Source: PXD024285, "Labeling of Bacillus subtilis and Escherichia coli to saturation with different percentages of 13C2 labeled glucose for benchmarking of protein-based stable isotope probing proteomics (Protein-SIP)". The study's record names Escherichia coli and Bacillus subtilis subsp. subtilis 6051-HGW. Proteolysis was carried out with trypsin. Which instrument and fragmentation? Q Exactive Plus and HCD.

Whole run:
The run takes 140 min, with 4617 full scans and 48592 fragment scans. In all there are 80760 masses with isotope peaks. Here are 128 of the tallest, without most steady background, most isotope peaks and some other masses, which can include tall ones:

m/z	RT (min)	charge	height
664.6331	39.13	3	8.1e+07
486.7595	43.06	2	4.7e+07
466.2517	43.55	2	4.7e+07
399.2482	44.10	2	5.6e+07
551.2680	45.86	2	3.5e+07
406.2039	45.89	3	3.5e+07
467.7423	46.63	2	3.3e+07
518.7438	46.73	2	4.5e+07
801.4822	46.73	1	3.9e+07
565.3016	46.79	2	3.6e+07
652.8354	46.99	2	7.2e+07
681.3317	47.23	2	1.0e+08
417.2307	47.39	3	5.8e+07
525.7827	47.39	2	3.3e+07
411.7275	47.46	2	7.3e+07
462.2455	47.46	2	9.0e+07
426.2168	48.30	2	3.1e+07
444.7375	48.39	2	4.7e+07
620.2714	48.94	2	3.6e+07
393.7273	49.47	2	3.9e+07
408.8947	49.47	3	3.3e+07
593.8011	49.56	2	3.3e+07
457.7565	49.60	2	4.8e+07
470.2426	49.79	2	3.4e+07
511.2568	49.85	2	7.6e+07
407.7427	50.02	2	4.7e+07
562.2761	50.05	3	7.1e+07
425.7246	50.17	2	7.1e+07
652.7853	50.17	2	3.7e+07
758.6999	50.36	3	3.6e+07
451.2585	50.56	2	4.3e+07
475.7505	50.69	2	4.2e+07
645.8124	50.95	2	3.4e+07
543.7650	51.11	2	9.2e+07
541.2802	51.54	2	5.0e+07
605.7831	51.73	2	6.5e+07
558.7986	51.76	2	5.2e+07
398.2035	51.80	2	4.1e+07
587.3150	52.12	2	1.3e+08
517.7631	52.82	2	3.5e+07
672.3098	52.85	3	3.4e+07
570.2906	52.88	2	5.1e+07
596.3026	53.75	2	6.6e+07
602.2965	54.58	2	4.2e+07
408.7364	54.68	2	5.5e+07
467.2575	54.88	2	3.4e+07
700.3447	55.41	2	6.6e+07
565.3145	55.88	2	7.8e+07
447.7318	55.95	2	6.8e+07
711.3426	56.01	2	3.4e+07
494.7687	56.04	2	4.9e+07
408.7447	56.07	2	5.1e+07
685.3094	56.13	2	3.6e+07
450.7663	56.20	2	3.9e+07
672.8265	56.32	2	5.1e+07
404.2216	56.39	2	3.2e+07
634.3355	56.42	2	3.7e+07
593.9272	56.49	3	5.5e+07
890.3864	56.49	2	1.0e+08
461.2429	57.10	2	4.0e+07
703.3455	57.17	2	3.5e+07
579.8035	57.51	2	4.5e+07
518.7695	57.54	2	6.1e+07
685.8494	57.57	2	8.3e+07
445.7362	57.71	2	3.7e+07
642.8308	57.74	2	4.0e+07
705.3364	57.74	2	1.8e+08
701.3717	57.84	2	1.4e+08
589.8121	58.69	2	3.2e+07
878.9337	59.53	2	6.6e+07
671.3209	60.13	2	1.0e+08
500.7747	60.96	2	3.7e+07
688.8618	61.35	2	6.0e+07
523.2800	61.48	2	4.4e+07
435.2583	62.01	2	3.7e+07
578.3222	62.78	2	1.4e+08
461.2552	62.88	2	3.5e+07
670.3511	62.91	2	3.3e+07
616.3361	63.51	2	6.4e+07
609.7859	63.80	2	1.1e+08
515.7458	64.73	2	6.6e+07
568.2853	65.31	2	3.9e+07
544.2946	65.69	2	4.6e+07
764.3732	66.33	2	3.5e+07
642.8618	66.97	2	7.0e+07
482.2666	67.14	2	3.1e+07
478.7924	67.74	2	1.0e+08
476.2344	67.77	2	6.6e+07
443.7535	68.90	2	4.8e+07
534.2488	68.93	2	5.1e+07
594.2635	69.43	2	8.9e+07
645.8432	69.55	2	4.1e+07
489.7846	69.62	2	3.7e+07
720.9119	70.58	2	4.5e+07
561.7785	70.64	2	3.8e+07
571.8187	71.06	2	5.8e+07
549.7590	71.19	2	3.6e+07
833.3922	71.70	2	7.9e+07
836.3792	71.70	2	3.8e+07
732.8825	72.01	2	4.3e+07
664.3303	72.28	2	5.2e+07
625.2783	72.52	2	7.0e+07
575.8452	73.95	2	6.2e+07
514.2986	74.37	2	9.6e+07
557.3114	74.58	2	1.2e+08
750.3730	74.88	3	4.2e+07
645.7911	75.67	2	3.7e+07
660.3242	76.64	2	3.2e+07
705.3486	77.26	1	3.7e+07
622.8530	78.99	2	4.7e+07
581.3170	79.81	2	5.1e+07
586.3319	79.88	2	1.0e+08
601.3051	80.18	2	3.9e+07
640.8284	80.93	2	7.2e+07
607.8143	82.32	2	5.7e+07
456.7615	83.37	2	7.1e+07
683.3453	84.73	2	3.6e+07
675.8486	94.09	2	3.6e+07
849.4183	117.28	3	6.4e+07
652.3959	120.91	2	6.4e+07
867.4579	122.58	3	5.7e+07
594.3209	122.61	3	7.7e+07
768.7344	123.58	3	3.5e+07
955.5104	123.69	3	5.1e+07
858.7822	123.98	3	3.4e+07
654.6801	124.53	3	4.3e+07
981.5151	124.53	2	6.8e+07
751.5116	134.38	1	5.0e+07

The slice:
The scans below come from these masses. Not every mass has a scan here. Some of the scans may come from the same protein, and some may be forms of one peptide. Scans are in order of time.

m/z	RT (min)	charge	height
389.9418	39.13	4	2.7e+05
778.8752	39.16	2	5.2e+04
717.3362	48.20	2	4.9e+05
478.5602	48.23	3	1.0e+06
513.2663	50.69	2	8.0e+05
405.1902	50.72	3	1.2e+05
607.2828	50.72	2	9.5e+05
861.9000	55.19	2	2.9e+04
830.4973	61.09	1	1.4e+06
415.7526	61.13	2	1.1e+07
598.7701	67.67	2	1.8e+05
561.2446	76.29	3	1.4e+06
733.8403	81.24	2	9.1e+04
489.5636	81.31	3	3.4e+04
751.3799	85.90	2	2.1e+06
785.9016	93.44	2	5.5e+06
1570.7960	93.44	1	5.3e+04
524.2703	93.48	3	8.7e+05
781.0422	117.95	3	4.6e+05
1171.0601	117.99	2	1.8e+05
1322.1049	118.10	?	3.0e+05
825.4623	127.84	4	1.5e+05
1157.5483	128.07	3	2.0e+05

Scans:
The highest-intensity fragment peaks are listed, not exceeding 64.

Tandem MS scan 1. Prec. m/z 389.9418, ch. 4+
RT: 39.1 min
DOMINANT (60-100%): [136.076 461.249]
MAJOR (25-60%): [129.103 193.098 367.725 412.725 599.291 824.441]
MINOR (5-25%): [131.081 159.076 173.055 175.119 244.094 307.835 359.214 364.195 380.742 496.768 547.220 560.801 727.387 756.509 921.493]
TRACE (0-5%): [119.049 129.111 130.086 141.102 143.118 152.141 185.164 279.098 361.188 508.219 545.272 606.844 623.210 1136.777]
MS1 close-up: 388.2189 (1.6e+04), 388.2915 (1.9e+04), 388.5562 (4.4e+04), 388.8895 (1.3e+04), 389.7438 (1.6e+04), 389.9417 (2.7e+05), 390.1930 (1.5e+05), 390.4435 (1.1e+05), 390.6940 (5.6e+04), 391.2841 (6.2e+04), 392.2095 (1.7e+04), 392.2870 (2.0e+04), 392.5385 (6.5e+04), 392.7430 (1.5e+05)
Fragment annotation:
mz,ion
131.08,a2
136.08,immonium Y
159.08,b2
173.06,internal DG
175.12,y1
244.09,internal DGA
279.10,internal YD
307.84,y8(3+)
364.20,y6(2+)
412.73,y7(2+)
461.25,y8(2+)
496.77,y9(2+)
547.22,b6-18
560.80,y11(2+)
599.29,y5
727.39,y6
824.44,y7
921.49,y8
Putative IDs: {"TGYDGAAPPKGETHR": 0.99}
Protein: UPF0098 protein YbhB (ybhB, P12994)

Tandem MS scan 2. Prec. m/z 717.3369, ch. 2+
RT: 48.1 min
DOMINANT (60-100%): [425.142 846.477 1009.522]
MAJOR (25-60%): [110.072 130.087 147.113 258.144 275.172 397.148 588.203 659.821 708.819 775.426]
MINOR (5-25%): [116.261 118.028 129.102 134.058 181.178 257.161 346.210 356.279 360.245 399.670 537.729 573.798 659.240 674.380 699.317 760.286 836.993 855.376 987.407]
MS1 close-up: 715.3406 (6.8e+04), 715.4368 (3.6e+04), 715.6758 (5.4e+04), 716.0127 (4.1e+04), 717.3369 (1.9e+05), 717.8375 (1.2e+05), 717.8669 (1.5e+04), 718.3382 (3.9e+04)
Fragment annotation:
mz,ion
110.07,immonium H
129.10,y1-18
130.09,y1-17
147.11,y1
257.16,y2-18
258.14,y2-17
275.17,y2
346.21,y3
397.15,a4
425.14,b4
573.80,y10(2+)
588.20,b5
659.24,b6
659.82,y12(2+)
674.38,y6
708.82,prec-17(2+)
760.29,b7
775.43,y7
846.48,y8
855.38,b8-18
987.41,b9
1009.52,y9
Putative IDs: {"DGDHYATLNTAQK": 0.99}
Protein: Oligopeptidase A (prlC, P27298)

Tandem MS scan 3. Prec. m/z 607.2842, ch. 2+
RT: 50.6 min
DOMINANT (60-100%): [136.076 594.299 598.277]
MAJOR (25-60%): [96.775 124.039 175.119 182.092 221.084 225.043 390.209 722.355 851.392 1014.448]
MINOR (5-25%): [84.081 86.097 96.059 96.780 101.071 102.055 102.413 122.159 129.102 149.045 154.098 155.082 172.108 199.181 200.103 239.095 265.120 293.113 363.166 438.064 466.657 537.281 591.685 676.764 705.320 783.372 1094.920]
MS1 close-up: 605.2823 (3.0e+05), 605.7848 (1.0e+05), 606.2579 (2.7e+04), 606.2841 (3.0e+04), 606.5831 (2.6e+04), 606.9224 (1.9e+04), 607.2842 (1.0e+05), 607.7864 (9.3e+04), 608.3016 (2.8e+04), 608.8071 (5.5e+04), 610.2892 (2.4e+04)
Fragment annotation:
mz,ion
101.07,a1
102.06,immonium E
136.08,immonium Y
172.11,a2
175.12,y1
182.09,b2-18
200.10,b2
265.12,internal YE-28
293.11,internal YE
363.17,b3
390.21,y3
537.28,y4
594.30,y5
598.28,prec-18(2+)
722.36,y6
851.39,y7
Putative IDs: {"QAYEQGFSQR": 0.99}
Protein: G/U mismatch-specific DNA glycosylase (mug, Q8XAN4)

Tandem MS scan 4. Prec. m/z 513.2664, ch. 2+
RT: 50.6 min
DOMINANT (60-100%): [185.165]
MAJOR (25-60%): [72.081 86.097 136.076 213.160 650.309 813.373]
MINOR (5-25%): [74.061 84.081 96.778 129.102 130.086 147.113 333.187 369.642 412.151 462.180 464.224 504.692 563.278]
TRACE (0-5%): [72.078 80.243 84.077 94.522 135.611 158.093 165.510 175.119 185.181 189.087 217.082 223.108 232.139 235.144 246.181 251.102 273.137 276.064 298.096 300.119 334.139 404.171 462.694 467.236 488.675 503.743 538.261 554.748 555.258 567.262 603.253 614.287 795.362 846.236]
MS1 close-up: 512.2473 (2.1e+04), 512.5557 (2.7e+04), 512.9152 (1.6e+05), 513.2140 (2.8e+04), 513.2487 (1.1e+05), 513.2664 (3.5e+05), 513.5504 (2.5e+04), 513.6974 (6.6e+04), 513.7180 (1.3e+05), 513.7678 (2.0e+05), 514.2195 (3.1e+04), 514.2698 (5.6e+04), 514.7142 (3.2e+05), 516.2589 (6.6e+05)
Fragment annotation:
mz,ion
72.08,immonium V
74.06,immonium T
86.10,immonium L/I
136.08,immonium Y
158.09,y1-17
175.12,y1
185.17,a2
189.09,internal ST
213.16,b2
223.11,y4-17(2+)
232.14,y2
251.10,internal YS
273.14,y5-18(2+)
333.19,y3
563.28,y5
650.31,y6
795.36,y7-18
813.37,y7
Putative IDs: {"LVYSTETGR": 0.99}
Protein: Uncharacterized protein YciH (yciH, P08245)

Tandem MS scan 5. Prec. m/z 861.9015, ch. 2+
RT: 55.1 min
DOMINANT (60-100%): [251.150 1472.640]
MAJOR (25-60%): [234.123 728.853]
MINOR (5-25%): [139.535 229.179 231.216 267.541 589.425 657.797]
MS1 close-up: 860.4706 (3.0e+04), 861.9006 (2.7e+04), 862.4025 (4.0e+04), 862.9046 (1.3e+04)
Fragment annotation:
mz,ion
251.15,b2
1472.64,y13
Putative IDs: {"LHPEDAESQPLTDDR": 0.60}
Protein: Deoxyguanosinetriphosphate triphosphohydrolase (dgt, Q8X8Y9), if the peptide is right

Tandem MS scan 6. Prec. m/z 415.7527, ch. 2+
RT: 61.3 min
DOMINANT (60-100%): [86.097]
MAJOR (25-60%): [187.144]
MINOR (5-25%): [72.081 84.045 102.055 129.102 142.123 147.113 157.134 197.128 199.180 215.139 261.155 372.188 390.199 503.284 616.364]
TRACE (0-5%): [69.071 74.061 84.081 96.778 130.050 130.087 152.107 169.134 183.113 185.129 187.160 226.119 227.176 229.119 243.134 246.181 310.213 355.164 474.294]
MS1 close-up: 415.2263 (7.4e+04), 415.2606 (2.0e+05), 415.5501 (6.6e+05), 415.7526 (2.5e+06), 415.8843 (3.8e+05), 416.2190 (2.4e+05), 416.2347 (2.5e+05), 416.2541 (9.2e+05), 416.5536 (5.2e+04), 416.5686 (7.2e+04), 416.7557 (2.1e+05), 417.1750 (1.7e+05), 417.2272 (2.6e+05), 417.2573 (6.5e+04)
Fragment annotation:
mz,ion
74.06,immonium T
84.05,immonium E-18
84.08,immonium K-17
86.10,immonium L/I
102.06,immonium E
129.10,y1-18
130.09,y1-17
147.11,y1
187.14,a2
197.13,b2-18
199.18,internal LI-28
215.14,b2
227.18,internal LI
243.13,internal IE
261.16,y2
310.21,b3-18
372.19,y3-18
390.20,y3
503.28,y4
616.36,y5
Putative IDs: {"ITLIENK": 0.99}
Protein: GTP cyclohydrolase 1 (folE, P0A6T7)

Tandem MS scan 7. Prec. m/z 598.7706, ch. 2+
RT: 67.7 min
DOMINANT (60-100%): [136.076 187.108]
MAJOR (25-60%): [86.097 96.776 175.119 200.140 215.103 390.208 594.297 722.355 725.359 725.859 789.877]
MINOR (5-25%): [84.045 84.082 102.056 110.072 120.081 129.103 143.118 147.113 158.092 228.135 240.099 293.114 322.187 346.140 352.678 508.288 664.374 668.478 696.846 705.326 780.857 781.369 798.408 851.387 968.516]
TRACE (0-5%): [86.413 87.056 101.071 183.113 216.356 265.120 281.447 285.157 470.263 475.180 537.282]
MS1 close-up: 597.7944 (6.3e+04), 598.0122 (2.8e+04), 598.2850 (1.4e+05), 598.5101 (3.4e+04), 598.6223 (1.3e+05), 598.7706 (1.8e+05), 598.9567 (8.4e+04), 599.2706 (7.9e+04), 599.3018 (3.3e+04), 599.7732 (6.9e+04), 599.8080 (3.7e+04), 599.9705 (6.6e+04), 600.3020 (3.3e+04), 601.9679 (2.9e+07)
Compared with scan 3, the neutral mass is about 17.03 Da lighter. Shared peaks include scan 3's y1, y3, y4, y5, y6 and y7. Moved by the same mass: scan 3's b3 to 346.14.
Fragment annotation:
mz,ion
84.05,a1
101.07,immonium Q
102.06,immonium E
120.08,immonium F
136.08,immonium Y
158.09,y1-17
175.12,y1
346.14,b3
352.68,y6-18(2+)
390.21,y3
475.18,b4
537.28,y4
594.30,y5
705.33,y6-17
722.36,y6
851.39,y7
Putative IDs: {"(-17.03)-QAYEQGFSQR": 0.99}
Protein: G/U mismatch-specific DNA glycosylase (mug, Q8XAN4)

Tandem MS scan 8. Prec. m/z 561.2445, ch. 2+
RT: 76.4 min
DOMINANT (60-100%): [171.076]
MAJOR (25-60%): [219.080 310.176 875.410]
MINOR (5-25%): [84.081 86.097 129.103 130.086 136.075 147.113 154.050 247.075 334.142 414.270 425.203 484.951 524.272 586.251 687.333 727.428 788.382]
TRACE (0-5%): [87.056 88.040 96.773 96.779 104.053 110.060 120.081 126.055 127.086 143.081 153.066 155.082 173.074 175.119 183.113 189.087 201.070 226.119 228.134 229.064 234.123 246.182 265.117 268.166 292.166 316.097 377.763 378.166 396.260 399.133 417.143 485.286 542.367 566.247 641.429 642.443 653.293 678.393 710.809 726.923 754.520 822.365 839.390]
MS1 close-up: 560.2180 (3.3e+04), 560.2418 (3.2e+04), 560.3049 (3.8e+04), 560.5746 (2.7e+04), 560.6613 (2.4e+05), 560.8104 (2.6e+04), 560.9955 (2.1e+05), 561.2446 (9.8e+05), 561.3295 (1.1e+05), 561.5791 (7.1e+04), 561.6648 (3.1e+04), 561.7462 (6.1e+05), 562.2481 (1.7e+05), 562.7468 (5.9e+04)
Fragment annotation: -
Putative IDs: unidentified

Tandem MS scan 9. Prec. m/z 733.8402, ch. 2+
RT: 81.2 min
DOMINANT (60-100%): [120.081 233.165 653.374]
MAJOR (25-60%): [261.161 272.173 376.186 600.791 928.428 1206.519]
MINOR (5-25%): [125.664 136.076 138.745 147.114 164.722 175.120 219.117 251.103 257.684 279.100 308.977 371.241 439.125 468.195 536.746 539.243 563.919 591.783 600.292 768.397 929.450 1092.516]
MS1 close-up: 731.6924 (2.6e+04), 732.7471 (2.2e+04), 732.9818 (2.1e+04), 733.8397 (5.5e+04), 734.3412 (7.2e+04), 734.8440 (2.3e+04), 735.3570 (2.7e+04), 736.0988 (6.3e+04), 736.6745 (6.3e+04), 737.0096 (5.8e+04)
Fragment annotation:
mz,ion
120.08,immonium F
136.08,immonium Y
175.12,y1
233.17,a2
251.10,internal DY-28
261.16,b2
272.17,y2
279.10,internal DY
371.24,y3
376.19,b3
439.13,internal DYC(+57.02)
539.24,b4
653.37,y6
768.40,y7
928.43,y8
1206.52,y10
Putative IDs: {"FLDYC(+57.02)DPANVPR": 0.99}
Protein: Uncharacterized HTH-type transcriptional regulator YeiE (yeiE, P0ACR6)

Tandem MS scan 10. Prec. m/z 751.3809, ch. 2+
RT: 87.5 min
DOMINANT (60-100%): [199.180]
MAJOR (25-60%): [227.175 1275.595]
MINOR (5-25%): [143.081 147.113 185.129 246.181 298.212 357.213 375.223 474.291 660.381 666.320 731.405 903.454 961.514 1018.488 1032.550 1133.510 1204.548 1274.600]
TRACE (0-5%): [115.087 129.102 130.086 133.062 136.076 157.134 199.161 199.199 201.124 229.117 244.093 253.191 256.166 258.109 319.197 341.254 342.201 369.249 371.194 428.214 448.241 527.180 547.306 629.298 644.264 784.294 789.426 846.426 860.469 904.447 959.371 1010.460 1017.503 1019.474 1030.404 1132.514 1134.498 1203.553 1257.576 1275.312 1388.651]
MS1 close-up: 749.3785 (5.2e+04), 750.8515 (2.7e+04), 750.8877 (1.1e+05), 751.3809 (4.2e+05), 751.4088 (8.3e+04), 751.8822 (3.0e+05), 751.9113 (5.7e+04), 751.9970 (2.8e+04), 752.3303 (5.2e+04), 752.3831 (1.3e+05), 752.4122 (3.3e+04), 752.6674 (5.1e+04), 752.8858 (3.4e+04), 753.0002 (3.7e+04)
Fragment annotation: -
Putative IDs: unknown

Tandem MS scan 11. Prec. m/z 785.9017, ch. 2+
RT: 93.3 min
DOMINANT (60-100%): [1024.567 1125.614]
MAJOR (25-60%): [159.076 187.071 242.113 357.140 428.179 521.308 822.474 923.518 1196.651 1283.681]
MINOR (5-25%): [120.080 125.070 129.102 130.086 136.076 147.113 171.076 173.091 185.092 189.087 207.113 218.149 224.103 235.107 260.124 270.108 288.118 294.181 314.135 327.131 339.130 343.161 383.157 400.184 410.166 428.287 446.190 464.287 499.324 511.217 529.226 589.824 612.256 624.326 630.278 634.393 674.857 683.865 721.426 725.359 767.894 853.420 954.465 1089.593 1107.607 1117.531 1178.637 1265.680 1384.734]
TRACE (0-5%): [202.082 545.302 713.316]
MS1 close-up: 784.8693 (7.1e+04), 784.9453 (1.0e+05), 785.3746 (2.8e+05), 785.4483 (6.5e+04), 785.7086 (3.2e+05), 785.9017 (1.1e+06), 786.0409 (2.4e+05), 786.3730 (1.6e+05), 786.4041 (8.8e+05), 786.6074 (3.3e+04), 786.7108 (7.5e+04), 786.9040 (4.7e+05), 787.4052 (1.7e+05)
Fragment annotation:
mz,ion
120.08,immonium F
129.10,y1-18
130.09,y1-17
147.11,y1
159.08,a2
171.08,internal TS-18
173.09,internal AT
187.07,b2
189.09,internal TS
260.12,a3
270.11,b3-18
288.12,b3
294.18,y2
357.14,b4-18
428.18,b5-18
446.19,b5
464.29,y4
521.31,y5
529.23,b6-18
589.82,y12-18(2+)
630.28,b7-18
634.39,y6
683.87,y14-18(2+)
721.43,y7
822.47,y8
923.52,y9
1024.57,y10
1107.61,y11-18
1125.61,y11
1178.64,y12-18
1196.65,y12
1265.68,y13-18
1283.68,y13
1384.73,y14
Putative IDs: {"DATSATTTTSLGGLFK": 0.99}
Protein: GTP cyclohydrolase 1 (folE, P0A6T7)
Looks chimeric with: YDANNIYLAAQYTQTYNATR/3 at m/z 785.37, with y6 725.36, y7 853.42, y8 954.47, y9 1117.53

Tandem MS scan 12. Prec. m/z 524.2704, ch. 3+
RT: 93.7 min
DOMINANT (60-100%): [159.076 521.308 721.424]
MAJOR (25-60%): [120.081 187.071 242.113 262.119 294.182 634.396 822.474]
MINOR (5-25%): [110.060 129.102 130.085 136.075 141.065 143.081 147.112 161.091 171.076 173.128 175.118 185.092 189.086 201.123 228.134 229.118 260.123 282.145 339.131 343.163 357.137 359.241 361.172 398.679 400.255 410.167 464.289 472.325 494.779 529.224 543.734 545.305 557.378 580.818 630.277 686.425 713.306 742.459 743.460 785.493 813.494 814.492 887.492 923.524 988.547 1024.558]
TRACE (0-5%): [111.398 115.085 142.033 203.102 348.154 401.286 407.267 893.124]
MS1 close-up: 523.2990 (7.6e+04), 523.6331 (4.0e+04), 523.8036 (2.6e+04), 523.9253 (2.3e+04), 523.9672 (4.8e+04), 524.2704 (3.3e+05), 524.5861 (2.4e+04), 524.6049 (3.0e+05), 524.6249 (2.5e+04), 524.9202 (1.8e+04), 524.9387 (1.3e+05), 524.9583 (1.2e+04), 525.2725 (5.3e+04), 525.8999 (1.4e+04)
The same neutral mass as scan 11, in a different charge state and at about the same time. Recurring here: that scan's y2, y4, y5, y6, y7, y8, y9 and y10.
Fragment annotation:
mz,ion
120.08,immonium F
129.10,y1-18
130.09,y1-17
147.11,y1
159.08,a2
161.09,internal TS-28
171.08,internal TS-18
173.13,internal SL-28
185.09,internal TT-18
187.07,b2
189.09,internal TS
201.12,internal SL
203.10,internal TT
228.13,internal LGG
260.12,a3
294.18,y2
357.14,b4-18
361.17,internal TSAT
407.27,y3
464.29,y4
521.31,y5
529.22,b6-18
630.28,b7-18
634.40,y6
721.42,y7
822.47,y8
923.52,y9
1024.56,y10
Putative IDs: {"DATSATTTTSLGGLFK": 0.99}
Protein: GTP cyclohydrolase 1 (folE, P0A6T7)

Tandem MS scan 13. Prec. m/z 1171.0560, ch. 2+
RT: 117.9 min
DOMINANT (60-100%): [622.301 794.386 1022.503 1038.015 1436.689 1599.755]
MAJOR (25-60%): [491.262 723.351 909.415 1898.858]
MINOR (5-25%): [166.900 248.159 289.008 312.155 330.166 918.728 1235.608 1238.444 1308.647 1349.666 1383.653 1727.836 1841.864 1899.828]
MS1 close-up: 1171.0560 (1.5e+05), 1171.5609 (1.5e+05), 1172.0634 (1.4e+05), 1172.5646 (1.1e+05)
Fragment annotation:
mz,ion
248.16,y2
312.16,b3-18
330.17,b3
491.26,y4
622.30,y5
723.35,y6
794.39,y7
909.42,y8
1022.50,y9
1235.61,y11
1349.67,y12
1436.69,y13
1599.76,y14
1727.84,y15
1841.86,y16
1898.86,y17
Putative IDs: {"LSELGNQYSNNVLDATMGWTK": 0.99}
Protein: Oligopeptidase A (prlC, P27298)

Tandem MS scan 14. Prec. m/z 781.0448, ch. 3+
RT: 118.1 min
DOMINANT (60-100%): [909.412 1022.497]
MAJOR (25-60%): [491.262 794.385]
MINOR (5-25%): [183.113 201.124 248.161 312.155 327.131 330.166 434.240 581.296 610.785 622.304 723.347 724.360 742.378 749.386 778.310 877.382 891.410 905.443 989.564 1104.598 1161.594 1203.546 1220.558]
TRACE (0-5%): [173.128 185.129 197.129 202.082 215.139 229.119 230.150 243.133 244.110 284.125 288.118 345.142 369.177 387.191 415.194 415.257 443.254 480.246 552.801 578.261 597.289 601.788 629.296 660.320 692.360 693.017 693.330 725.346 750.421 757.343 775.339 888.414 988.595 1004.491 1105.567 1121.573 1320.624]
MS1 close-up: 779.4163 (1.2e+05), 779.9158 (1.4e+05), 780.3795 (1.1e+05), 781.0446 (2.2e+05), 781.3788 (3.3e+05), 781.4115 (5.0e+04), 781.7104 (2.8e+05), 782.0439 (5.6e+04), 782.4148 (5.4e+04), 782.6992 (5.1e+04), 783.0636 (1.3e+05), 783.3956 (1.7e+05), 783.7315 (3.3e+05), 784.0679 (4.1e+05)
The same neutral mass as scan 13, at another charge and at about the same time. The peaks in common include that scan's b3, y2, y4, y5, y6, y7, y8 and y9.
Fragment annotation:
mz,ion
173.13,a2
183.11,b2-18
201.12,b2
202.08,internal SN
215.14,internal EL-28
229.12,internal LD
230.15,y2-18
243.13,internal EL
244.11,internal GW
248.16,y2
312.16,b3-18
330.17,b3
387.19,internal SELG
415.19,internal SNNV
415.26,a4
434.24,y3
443.25,b4
491.26,y4
597.29,b6-17
622.30,y5
723.35,y6
724.36,b7-18
725.35,b7-17
742.38,b7
794.39,y7
888.41,b8-17
891.41,y8-18
905.44,b8
909.41,y8
1004.49,y9-18
1022.50,y9
1121.57,y10
1203.55,b11-17
1220.56,b11
Putative IDs: {"LSELGNQYSNNVLDATMGWTK": 0.99}
Protein: Oligopeptidase A (prlC, P27298)
Looks chimeric with: DATGIDPVSLIAFDK/2 at m/z 781.41, with b3 288.12, b4 345.14, y4 480.25, y9 989.56, y10 1104.60

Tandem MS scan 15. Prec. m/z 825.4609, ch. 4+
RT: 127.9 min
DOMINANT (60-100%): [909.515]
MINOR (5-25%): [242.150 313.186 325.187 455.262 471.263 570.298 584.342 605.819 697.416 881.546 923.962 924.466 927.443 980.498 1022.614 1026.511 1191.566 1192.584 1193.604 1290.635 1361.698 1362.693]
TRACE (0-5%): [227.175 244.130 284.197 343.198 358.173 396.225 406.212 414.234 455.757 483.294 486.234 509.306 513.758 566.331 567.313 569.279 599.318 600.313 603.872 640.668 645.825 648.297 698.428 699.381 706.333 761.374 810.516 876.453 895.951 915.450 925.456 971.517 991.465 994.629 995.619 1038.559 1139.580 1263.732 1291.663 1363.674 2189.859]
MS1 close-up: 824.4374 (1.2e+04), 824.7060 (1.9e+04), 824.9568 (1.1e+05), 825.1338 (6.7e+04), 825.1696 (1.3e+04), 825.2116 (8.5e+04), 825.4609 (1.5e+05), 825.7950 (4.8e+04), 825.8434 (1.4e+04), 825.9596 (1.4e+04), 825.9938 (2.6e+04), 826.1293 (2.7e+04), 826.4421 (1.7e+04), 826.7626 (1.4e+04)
Fragment annotation:
mz,ion
284.20,internal LLG
313.19,internal ALQ
325.19,b3-18
343.20,b3
358.17,internal TQQ
406.21,y3
414.23,internal ALQT
471.26,b4
483.29,internal QQIL
566.33,b5-18
567.31,b5-17
569.28,y4
584.34,b5
645.83,y11(2+)
697.42,b6
706.33,y5
810.52,b7
876.45,y7
881.55,b8
915.45,y17-17(2+)
923.96,y17(2+)
924.47,y17(2+) 13C
980.50,y18(2+)
991.47,y8
994.63,b9
1191.57,y10
1290.64,y11
1291.66,y24-17(2+)
1361.70,y12
1362.69,y12 13C
Putative IDs: {"LTQQILIALQTLLGTNNVAVSIDAVHYC(+57.02)VK via the M+3 peak": 0.98}
Protein: GTP cyclohydrolase 1 (folE, P0A6T7)

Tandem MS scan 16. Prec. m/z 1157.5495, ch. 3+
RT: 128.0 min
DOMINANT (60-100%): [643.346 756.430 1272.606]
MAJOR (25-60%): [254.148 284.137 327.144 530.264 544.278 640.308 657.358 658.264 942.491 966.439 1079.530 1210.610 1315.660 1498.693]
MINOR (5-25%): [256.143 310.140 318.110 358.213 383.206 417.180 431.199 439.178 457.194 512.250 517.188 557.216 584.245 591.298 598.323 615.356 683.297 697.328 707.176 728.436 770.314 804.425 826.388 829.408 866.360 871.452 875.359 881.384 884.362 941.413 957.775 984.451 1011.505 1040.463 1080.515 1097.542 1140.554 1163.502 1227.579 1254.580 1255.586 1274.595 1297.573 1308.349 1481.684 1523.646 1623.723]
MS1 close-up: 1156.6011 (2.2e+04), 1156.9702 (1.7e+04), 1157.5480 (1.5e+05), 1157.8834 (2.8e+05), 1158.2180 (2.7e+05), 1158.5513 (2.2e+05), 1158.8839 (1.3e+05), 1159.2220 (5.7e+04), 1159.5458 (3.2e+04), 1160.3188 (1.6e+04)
Fragment annotation:
mz,ion
318.11,internal GEM
358.21,internal MLL
383.21,internal PWV
417.18,b4
457.19,internal EPET
512.25,b5-18
530.26,b5
640.31,internal PWVEQ
643.35,b6
658.26,internal PETESN
728.44,a7
756.43,b7
804.43,y7
826.39,internal PWVEQW
871.45,b8
942.49,b9
1011.51,b10-18
1140.55,b11-18
1254.58,b12-18
1255.59,b12-17
1272.61,b12
1315.66,y11
1481.68,b14-17
1498.69,b14
Putative IDs: {"VGEMLLIDASENPEPETESNPWVEQWGTLLS": 0.90}
Protein: Uncharacterized protein YqcA (yqcA, P65368)

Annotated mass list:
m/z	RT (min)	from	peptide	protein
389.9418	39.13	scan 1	TGYDGAAPPKGETHR	ybhB
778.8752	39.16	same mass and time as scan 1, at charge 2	TGYDGAAPPKGETHR	ybhB
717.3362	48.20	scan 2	DGDHYATLNTAQK	prlC
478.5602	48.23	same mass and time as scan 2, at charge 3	DGDHYATLNTAQK	prlC
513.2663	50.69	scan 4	LVYSTETGR	yciH
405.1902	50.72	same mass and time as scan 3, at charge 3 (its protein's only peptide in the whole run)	QAYEQGFSQR	mug (rests on one peptide)
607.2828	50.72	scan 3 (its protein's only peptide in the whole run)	QAYEQGFSQR	mug (rests on one peptide)
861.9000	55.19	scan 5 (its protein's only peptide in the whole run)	LHPEDAESQPLTDDR (uncertain)	dgt, if the peptide is right (rests on one peptide)
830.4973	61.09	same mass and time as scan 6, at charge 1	ITLIENK	folE
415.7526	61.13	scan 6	ITLIENK	folE
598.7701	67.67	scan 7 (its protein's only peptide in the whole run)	(-17.03)-QAYEQGFSQR	mug (rests on one peptide)
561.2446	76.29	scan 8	no label	-
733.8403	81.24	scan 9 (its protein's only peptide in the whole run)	FLDYC(+57.02)DPANVPR	yeiE (rests on one peptide)
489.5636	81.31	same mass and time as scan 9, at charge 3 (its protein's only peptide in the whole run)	FLDYC(+57.02)DPANVPR	yeiE (rests on one peptide)
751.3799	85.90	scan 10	no label	-
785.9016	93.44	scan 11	DATSATTTTSLGGLFK	folE
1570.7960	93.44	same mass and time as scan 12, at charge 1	DATSATTTTSLGGLFK	folE
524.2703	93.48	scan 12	DATSATTTTSLGGLFK	folE
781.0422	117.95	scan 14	LSELGNQYSNNVLDATMGWTK	prlC
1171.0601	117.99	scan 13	LSELGNQYSNNVLDATMGWTK	prlC
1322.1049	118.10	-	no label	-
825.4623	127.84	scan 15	LTQQILIALQTLLGTNNVAVSIDAVHYC(+57.02)VK via the M+3 peak	folE
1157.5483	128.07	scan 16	VGEMLLIDASENPEPETESNPWVEQWGTLLS	yqcA

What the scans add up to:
- Scans 2, 13 and 14: 2 peptides of Oligopeptidase A (prlC, P27298). These scans cover residues 115-127 and 159-179 of its 680 residues.
- Scans 6, 11, 12 and 15: 3 peptides of GTP cyclohydrolase 1 (folE, P0A6T7). These scans cover residues 87-93, 155-184 and 190-205 of its 222 residues.